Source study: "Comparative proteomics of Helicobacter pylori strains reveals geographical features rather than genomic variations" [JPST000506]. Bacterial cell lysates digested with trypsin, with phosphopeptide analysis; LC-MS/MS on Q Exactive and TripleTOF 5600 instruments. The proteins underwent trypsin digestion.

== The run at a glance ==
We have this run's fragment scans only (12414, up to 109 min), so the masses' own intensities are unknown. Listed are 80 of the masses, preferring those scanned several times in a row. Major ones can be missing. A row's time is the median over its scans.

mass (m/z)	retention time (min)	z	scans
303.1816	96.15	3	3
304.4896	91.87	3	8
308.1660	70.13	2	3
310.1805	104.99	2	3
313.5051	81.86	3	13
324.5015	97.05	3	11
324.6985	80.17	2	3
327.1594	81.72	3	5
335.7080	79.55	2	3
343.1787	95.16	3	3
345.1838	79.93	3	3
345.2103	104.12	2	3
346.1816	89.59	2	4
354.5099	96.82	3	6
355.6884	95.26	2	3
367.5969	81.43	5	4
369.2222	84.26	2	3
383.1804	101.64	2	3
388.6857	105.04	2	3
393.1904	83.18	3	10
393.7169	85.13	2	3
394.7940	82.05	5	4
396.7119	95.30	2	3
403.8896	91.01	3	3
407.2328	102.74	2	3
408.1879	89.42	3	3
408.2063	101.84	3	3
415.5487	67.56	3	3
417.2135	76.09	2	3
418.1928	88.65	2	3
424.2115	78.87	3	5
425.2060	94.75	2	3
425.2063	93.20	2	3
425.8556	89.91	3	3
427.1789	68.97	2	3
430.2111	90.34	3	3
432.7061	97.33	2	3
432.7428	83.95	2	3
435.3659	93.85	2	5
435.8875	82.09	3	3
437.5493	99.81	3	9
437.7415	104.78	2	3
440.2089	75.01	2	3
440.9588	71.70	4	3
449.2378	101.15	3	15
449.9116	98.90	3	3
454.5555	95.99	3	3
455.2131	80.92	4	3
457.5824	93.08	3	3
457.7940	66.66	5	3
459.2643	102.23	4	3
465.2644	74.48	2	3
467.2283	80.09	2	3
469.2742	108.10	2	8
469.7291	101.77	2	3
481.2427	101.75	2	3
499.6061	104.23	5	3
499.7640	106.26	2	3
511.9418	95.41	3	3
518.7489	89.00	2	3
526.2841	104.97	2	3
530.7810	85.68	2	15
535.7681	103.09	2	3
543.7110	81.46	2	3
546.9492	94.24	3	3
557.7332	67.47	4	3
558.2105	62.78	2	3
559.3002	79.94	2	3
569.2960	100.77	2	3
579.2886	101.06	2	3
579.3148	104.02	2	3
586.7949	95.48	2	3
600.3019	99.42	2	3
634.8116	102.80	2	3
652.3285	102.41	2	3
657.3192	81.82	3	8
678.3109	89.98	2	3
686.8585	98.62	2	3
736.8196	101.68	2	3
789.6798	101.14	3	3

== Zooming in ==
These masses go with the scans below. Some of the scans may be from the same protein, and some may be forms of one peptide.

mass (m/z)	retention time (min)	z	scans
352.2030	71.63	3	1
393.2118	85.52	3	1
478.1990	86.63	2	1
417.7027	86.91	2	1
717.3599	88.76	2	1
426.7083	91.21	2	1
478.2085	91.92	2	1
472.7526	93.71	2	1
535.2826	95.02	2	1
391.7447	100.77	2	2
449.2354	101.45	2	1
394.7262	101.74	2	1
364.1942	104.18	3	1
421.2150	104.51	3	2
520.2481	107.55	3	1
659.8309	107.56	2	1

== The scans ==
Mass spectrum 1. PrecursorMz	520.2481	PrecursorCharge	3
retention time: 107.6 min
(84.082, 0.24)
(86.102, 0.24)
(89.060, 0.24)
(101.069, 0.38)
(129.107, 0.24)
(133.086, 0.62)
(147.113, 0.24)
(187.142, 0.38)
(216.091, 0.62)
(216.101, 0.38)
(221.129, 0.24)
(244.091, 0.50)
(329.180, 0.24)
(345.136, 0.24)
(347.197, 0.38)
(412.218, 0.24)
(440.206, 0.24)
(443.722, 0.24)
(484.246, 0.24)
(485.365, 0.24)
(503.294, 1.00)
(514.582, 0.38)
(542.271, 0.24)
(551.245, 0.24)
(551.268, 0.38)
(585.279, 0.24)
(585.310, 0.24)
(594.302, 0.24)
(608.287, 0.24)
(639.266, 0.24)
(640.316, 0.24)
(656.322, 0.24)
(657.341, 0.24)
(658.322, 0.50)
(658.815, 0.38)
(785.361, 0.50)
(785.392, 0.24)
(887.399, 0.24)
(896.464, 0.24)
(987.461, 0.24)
Proposed sequence: (+57.02)-ADTINTTEATHEAK
Assignment confidence: tentative
Other contenders: AD(+57.02)TINTTEATHEAK [speculative]
Ions assigned for the leading candidate:
b2	244.091
y12(2+)	658.322
a1	101.069
a2	216.101
y3	347.197
p-NH3(3+)	514.582
y10(2+)	551.268
y12(2+) isotope	658.815
imm. K-NH3	84.082
y1	147.113
y3-H2O	329.180
b3	345.136
b4-H2O	440.206
y8(2+)	443.722
y4	484.246
y10-H2O(2+)	542.271
y5	585.310
y6	656.322
y7	785.392
y9	987.461

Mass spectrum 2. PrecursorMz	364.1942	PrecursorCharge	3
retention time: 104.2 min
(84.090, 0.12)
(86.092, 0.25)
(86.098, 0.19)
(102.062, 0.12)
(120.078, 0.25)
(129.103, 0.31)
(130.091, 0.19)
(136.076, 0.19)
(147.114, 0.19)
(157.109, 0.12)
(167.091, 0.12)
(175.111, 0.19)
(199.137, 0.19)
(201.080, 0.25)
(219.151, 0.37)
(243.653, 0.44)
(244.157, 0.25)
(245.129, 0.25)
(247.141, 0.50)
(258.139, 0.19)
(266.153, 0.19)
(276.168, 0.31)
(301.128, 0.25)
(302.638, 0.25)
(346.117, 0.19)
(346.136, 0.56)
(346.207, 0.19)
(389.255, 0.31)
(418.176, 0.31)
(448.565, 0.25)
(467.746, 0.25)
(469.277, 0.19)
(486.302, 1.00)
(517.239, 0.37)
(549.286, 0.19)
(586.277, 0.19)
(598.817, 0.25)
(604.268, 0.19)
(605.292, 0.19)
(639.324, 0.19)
Proposed sequence: TSENKSVTPK
Assignment confidence: fair
Other contenders: none close
Ions assigned:
y1-H2O	129.103
y2	244.157
y1-NH3	130.091
y1	147.114
y5(2+)	266.153

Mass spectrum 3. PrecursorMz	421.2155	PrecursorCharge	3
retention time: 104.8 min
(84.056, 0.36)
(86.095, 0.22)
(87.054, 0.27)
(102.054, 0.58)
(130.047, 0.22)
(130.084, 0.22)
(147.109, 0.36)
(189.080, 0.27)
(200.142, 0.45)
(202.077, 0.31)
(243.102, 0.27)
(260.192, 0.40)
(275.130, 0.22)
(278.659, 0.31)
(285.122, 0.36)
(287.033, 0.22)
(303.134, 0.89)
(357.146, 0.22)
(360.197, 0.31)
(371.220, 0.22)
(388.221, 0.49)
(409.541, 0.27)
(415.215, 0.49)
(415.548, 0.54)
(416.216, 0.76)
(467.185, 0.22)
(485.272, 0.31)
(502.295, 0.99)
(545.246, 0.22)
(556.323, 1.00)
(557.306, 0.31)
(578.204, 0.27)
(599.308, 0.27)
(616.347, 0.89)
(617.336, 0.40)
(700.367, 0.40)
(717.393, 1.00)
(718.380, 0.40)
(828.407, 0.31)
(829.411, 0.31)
Proposed sequence: TSNIETNNQIK
Assignment confidence: firm
Other contenders: none close
Ions assigned:
y6	717.393
y4	502.295
b3	303.134
y5	616.347
b4	416.216
imm. E	102.054
p-NH3(3+)	415.548
a4	388.221
p-H2O(3+)	415.215
y2	260.192
y6-NH3	700.367
y1	147.109
b3-H2O	285.122
internal-SN	202.077
y4-NH3	485.272
y7-H2O	828.407
y7-NH3	829.411
imm. N	87.054
b2	189.080
internal-NQ	243.102
y5-NH3	599.308
imm. L/I	86.095
y1-NH3	130.084
a3	275.130
internal-NNQ	357.146
y3-NH3	371.220
b5	545.246

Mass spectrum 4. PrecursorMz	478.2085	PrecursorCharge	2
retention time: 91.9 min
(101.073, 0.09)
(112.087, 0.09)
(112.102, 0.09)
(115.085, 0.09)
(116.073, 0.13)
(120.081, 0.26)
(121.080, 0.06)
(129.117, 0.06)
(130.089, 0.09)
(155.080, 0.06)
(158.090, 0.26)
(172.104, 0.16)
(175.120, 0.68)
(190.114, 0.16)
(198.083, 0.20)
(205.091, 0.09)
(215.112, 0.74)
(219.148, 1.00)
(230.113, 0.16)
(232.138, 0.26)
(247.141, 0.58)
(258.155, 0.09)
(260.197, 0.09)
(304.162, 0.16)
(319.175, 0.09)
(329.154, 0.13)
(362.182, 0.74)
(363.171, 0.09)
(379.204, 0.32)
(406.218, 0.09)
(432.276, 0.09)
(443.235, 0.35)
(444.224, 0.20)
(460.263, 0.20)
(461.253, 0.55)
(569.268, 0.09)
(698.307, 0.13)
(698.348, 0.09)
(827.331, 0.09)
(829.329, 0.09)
Proposed sequence: (+57.02)-AEEYMQK
Assignment confidence: speculative
Other contenders: none close
Ions assigned:
a2	230.113
y5	698.307
a1	101.073
y1-NH3	130.089
y2-NH3	258.155
y3	406.218
y4	569.268
y6	827.331

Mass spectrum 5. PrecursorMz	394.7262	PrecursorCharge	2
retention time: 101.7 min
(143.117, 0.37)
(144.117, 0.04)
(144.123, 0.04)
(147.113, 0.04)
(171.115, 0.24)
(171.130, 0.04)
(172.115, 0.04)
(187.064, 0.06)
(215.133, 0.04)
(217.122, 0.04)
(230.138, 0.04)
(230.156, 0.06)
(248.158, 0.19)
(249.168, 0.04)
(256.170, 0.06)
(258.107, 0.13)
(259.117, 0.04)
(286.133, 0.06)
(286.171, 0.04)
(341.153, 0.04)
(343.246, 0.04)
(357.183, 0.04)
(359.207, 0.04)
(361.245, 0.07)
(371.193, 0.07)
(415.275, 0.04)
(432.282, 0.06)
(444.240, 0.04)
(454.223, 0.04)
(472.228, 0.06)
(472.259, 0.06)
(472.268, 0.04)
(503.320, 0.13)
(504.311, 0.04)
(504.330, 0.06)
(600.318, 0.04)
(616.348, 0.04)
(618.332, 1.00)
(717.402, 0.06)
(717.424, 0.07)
Proposed sequence: VAEGSVVK
Assignment confidence: speculative
Other contenders: none close
Ions assigned:
y6	618.332
a2	143.117
b2	171.115
internal-AEG	258.107
y4	432.282
a2 isotope	144.123
y1	147.113
b2 isotope	172.115
b4	357.183
y5-NH3	472.268
y6-H2O	600.318

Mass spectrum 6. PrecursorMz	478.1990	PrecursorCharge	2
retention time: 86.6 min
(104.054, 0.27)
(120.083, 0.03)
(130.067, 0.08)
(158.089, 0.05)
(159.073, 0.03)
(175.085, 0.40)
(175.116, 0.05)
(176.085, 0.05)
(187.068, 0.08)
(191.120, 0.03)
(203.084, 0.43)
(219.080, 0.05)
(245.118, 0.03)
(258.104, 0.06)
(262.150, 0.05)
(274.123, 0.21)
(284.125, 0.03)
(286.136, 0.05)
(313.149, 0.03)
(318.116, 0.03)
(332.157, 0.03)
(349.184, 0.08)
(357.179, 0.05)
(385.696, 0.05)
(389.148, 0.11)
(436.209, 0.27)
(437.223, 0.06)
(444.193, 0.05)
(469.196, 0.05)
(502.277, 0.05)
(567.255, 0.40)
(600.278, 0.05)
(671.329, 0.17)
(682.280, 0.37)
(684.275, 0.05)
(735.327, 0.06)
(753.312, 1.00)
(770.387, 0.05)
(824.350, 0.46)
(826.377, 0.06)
Proposed sequence: MAADMSSSR
Assignment confidence: firm
Other contenders: none close
Ions assigned:
y7	753.312
y8	824.350
b2	203.084
a2	175.085
y5	567.255
y6	682.280
imm. M	104.054
y4	436.209
b3	274.123
b4	389.148
internal-AD	187.068
y3	349.184
internal-AAD	258.104
y7-H2O	735.327
y1	175.116
y1-NH3	158.089
a2 isotope	176.085
internal-MS	219.080
y2	262.150
p-H2O(2+)	469.196
internal-AD-CO	159.073
y2-NH3	245.118
y5(2+)	284.125
internal-ADM	318.116
y3-NH3	332.157

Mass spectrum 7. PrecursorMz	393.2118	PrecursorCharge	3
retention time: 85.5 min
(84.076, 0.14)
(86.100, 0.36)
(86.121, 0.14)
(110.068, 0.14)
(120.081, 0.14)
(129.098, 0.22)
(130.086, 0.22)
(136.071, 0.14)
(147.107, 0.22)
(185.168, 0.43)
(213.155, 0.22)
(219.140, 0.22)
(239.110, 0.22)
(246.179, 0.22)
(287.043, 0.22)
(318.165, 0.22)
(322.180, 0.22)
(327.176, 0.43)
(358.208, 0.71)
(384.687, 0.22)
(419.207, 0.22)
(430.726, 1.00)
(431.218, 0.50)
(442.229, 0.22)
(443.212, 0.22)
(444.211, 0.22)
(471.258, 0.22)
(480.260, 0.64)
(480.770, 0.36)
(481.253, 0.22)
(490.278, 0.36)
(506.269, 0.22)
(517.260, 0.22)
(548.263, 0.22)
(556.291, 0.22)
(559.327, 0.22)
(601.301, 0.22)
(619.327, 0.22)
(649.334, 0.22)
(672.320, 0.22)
Proposed sequence: IVASM(+57.02)LSTGNK
Assignment confidence: speculative
Other contenders: (+57.02)-IVASMLSTGNK [speculative]
Ions assigned for the leading candidate:
a2	185.168
y1-NH3	130.086
b2	213.155
y3	318.165
y5	506.269
y6	619.327

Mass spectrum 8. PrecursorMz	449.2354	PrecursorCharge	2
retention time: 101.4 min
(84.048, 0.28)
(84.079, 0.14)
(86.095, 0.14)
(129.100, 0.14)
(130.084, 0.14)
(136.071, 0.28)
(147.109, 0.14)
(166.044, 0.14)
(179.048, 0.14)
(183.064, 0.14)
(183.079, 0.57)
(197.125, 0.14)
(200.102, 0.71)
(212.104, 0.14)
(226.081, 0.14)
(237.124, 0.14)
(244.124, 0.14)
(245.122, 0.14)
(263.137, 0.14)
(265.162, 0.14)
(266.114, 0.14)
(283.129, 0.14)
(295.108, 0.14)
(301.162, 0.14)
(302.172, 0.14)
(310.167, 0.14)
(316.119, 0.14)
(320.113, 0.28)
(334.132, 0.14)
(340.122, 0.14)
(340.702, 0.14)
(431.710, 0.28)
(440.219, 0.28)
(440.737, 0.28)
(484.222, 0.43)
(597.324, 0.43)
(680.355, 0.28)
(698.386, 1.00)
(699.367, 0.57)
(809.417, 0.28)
Proposed sequence: AQTISSYK
Assignment confidence: firm
Other contenders: none close
Ions assigned:
y6	698.386
b2	200.102
b2-NH3	183.079
y4	484.222
y5	597.324
p-H2O(2+)	440.219
p-NH3(2+)	440.737
y6-H2O	680.355
y7-NH3	809.417
imm. K-NH3	84.079
imm. L/I	86.095
y1-H2O	129.100
y1-NH3	130.084
y1	147.109
b3	301.162
internal-TIS	302.172
y2	310.167

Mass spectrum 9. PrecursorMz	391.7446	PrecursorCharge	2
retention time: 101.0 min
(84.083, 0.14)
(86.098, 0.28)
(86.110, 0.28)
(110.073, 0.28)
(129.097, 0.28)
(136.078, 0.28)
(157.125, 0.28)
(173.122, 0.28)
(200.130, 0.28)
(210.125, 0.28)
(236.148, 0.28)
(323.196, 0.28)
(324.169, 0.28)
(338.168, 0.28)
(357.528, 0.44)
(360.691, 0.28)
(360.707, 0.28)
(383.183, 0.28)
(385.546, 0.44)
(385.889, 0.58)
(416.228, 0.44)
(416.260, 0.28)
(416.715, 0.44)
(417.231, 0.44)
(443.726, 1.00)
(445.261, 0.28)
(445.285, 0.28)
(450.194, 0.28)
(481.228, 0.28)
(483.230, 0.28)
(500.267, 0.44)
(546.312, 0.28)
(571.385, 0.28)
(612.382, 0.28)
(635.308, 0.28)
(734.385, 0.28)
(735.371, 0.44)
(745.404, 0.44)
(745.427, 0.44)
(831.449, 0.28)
Proposed sequence: no peptide assigned

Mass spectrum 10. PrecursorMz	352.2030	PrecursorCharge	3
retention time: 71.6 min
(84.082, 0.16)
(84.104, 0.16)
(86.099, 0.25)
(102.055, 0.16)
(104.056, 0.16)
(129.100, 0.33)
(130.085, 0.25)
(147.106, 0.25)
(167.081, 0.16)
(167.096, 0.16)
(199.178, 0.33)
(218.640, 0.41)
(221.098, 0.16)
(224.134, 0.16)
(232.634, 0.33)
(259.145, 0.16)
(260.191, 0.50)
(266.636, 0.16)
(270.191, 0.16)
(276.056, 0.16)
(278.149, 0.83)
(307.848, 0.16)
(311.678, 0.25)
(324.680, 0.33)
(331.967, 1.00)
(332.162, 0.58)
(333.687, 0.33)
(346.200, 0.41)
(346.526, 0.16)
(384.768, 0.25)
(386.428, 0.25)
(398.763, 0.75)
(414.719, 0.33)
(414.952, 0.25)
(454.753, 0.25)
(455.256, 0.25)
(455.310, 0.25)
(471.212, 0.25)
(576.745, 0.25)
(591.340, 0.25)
Proposed sequence: RLH(+57.02)TTIEK
Assignment confidence: fair
Other contenders: none close
Ions assigned:
p-H2O(3+)	346.200
y1-H2O	129.100
b3(2+)	232.634
b5-H2O(2+)	324.680
b5(2+)	333.687
imm. L/I	86.099
y1-NH3	130.085
b7(2+)	454.753
b7(2+) isotope	455.256
y5	591.340
imm. K-NH3	84.082
imm. E	102.055
b3-NH3(2+)	224.134
b2	270.191
p-NH3(3+)	346.526

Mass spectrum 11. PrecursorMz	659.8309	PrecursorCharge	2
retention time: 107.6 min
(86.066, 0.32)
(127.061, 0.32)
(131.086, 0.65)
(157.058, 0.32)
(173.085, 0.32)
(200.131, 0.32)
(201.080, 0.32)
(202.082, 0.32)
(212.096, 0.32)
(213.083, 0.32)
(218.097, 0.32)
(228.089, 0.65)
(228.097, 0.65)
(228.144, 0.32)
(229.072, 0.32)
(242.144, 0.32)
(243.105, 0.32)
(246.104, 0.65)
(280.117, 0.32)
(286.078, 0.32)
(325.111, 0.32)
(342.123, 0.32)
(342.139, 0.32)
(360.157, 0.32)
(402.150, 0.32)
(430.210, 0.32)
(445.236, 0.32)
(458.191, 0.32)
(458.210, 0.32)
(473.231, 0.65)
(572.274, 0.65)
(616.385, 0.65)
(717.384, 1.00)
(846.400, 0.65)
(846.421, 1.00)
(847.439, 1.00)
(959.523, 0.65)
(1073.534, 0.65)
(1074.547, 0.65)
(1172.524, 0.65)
Relative to scan 3, the neutral mass is about 57.02 Da heavier. The peaks in common include scan 3's y6. Moved by the same mass: that scan's b2 to 246.104, b3 to 360.157, b4 to 473.231.
Proposed sequence: (+57.02)-TSNIETNNQIK
Assignment confidence: fair
Other contenders: none close
Ions assigned:
y6	717.384
y7	846.421
a1	131.086
b2-H2O	228.097
b2	246.104
b4	473.231
y10-NH3(2+)	572.274
y8	959.523
y9	1073.534
y9 isotope	1074.547
b10	1172.524
internal-SN	202.082
internal-QI	242.144
internal-NQ	243.105
b3-H2O	342.139
b3	360.157
a4	445.236
internal-TNNQ	458.191

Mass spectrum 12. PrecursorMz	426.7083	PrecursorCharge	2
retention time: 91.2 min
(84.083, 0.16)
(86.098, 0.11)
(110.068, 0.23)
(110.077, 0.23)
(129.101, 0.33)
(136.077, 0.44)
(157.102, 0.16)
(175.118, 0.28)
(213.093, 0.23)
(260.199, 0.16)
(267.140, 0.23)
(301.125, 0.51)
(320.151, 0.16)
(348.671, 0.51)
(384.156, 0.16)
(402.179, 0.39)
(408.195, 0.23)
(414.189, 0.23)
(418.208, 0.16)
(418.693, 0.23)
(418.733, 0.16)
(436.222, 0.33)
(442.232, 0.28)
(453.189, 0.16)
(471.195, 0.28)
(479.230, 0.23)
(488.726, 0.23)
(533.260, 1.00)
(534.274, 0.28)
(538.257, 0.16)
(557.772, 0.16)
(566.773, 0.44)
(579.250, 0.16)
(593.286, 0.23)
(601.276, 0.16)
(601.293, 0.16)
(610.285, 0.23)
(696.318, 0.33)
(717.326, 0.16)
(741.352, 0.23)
Proposed sequence: no confident match

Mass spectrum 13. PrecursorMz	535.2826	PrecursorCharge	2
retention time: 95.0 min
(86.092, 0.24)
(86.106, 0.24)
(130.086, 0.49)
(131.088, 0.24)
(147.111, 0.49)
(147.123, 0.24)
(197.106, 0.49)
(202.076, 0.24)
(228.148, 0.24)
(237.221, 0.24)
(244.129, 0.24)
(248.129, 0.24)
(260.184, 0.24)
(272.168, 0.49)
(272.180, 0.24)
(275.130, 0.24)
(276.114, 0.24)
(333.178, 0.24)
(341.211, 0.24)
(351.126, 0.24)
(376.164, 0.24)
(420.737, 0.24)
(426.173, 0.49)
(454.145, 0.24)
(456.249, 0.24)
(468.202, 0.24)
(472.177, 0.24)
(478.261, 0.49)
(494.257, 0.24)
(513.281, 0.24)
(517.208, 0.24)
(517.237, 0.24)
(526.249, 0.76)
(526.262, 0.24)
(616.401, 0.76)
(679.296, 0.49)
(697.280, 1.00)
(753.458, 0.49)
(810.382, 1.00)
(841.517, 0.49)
Proposed sequence: not identified

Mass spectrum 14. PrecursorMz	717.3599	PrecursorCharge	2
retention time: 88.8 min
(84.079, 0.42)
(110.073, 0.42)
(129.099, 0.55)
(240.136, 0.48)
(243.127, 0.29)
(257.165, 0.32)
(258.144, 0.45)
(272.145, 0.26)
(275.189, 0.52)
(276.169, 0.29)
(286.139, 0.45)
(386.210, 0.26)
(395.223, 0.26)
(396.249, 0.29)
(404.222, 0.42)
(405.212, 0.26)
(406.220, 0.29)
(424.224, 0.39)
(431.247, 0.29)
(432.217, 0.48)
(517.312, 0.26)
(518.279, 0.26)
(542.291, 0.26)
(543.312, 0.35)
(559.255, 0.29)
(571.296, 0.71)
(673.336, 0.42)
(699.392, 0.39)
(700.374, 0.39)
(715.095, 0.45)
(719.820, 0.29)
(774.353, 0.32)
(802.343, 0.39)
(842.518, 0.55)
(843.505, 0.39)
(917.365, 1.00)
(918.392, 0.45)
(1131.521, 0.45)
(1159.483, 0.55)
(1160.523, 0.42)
Proposed sequence: RC(+57.02)IENEDIEKK
Assignment confidence: good
Other contenders: none close
Ions assigned:
b7	917.365
y1-H2O	129.099
b9	1159.483
a9	1131.521
imm. K-NH3	84.079
b6	802.343
a6	774.353
b4	559.255

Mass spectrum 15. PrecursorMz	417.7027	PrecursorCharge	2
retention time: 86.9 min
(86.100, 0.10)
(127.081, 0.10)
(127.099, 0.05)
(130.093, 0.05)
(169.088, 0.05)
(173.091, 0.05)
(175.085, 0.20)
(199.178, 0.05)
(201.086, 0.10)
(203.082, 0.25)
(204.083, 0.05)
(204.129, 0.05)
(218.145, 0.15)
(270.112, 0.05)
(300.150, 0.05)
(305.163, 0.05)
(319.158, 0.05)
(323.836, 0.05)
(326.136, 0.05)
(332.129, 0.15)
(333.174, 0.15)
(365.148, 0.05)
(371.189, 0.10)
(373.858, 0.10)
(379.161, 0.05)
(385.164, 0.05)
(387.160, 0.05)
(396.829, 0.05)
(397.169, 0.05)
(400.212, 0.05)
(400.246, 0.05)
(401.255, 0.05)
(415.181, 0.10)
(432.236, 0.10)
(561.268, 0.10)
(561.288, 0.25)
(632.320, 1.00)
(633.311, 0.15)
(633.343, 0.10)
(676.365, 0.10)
Proposed sequence: AMAEVDAK
Assignment confidence: firm
Other contenders: none close
Ions assigned:
y6	632.320
b2	203.082
y5	561.288
a2	175.085
y2	218.145
internal-MAE	332.129
y3	333.174
internal-AE	201.086
internal-AEVD	415.181
y4	432.236
internal-AE-CO	173.091
b2 isotope	204.083
internal-AEV	300.150
b4-H2O	385.164

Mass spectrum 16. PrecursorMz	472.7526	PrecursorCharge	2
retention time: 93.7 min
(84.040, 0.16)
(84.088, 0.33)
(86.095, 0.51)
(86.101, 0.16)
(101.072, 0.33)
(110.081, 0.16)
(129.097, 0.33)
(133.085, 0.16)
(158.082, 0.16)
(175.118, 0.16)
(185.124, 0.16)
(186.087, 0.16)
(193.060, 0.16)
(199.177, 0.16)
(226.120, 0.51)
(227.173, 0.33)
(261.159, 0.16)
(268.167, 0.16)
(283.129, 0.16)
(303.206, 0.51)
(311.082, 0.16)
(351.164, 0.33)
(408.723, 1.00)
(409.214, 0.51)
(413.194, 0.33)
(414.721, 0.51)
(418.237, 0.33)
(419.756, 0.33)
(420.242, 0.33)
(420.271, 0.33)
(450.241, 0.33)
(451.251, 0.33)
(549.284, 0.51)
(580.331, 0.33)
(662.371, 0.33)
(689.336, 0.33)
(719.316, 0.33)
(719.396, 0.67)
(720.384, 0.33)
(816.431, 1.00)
Proposed sequence: (+57.02)-APGIMDRK
Assignment confidence: good
Other contenders: none close
Ions assigned:
y7(2+)	408.723
y7	816.431
y6	719.396
imm. L/I	86.095
b2	226.120
y2	303.206
y4	549.284
a1	101.072
y3	418.237
y5	662.371
internal-PGI	268.167
b3	283.129

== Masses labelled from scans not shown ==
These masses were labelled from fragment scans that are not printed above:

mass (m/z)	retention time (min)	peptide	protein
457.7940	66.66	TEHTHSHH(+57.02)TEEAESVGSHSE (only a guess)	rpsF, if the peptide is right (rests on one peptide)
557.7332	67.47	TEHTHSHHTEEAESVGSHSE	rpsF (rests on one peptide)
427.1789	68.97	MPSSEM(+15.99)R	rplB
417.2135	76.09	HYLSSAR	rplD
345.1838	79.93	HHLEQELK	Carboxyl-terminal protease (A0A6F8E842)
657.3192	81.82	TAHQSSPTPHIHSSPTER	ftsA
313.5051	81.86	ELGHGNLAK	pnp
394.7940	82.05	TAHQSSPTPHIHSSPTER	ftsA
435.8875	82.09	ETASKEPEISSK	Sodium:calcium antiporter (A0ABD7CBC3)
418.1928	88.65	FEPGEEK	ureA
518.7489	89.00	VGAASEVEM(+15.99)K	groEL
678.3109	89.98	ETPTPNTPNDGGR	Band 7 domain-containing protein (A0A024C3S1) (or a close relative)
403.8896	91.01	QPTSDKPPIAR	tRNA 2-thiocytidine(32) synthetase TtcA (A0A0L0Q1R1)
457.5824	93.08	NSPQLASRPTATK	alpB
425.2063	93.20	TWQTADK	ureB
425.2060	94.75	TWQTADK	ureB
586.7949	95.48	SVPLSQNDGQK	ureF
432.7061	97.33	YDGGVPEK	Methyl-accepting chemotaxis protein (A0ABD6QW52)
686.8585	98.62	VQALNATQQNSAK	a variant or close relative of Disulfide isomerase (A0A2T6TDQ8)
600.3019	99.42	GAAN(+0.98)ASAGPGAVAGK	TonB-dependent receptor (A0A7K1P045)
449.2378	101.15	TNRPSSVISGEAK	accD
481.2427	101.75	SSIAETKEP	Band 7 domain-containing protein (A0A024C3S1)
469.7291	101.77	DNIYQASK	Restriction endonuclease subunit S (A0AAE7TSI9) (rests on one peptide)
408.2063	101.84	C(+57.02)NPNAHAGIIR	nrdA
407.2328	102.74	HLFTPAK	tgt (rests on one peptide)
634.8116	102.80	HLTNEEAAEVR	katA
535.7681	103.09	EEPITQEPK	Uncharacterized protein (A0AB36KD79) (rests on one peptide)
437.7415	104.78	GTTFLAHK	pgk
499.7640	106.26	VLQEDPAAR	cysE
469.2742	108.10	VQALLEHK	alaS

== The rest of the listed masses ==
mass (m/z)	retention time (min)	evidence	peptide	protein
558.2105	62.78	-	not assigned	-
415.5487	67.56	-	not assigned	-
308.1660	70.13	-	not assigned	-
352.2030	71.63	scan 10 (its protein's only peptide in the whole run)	RLH(+57.02)TTIEK (uncertain)	hslU, if the peptide is right (rests on one peptide)
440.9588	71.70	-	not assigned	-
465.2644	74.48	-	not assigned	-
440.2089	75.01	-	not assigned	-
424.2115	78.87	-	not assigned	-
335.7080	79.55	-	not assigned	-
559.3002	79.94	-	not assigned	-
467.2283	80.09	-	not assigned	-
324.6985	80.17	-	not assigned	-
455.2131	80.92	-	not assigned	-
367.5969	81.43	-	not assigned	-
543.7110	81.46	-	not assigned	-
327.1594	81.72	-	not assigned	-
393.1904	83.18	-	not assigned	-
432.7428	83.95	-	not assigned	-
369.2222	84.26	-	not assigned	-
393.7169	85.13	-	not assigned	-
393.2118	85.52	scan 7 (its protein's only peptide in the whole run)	IVASM(+57.02)LSTGNK (only a guess)	KpsF/GutQ family sugar-phosphate isomerase (A0AAE7PK64), if the peptide is right (rests on one peptide)
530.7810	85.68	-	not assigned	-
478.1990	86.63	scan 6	MAADMSSSR	beta-lactamase (A0AB36KBJ5)
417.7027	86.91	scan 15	AMAEVDAK	RelA/SpoT family protein (A0ABD7CC42)
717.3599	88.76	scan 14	RC(+57.02)IENEDIEKK	fliS
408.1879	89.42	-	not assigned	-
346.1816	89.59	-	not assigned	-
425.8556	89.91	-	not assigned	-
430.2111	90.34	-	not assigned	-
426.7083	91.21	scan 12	not assigned	-
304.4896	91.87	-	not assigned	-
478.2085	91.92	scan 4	(+57.02)-AEEYMQK (only a guess)	beta-lactamase (A0AB36KBJ5), if the peptide is right
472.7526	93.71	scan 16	(+57.02)-APGIMDRK	atpA
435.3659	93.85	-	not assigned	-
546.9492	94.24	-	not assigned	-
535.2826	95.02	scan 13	not assigned	-
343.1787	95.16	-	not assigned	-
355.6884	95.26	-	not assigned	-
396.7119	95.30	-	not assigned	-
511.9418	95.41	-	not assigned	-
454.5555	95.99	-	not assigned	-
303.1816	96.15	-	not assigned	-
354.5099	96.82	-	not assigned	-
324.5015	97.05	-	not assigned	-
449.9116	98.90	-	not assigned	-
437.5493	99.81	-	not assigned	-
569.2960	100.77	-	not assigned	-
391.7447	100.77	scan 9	not assigned	-
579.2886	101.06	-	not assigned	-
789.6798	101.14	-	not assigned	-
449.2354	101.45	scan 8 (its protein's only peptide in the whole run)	AQTISSYK	Copper-transporting ATPase (A0AAC8SBJ7) (rests on one peptide)
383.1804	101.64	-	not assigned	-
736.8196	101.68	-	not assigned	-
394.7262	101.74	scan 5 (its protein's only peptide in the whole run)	VAEGSVVK (only a guess)	a variant or close relative of Efflux transporter periplasmic adaptor subunit (A0A2T6SKH9), if the peptide is right (rests on one peptide)
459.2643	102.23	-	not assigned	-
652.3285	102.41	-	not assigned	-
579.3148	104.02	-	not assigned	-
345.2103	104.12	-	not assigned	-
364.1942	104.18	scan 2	TSENKSVTPK (uncertain)	-
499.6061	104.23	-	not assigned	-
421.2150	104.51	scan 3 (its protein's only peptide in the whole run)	TSNIETNNQIK	DUF874 family protein (A0A496HA05) (rests on one peptide)
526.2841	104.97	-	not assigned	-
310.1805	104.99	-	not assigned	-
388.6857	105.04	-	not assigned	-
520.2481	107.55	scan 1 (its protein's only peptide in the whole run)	(+57.02)-ADTINTTEATHEAK (uncertain)	cag1, if the peptide is right (rests on one peptide)
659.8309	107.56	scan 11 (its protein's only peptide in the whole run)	(+57.02)-TSNIETNNQIK (uncertain)	DUF874 family protein (A0A496HA05), if the peptide is right (rests on one peptide)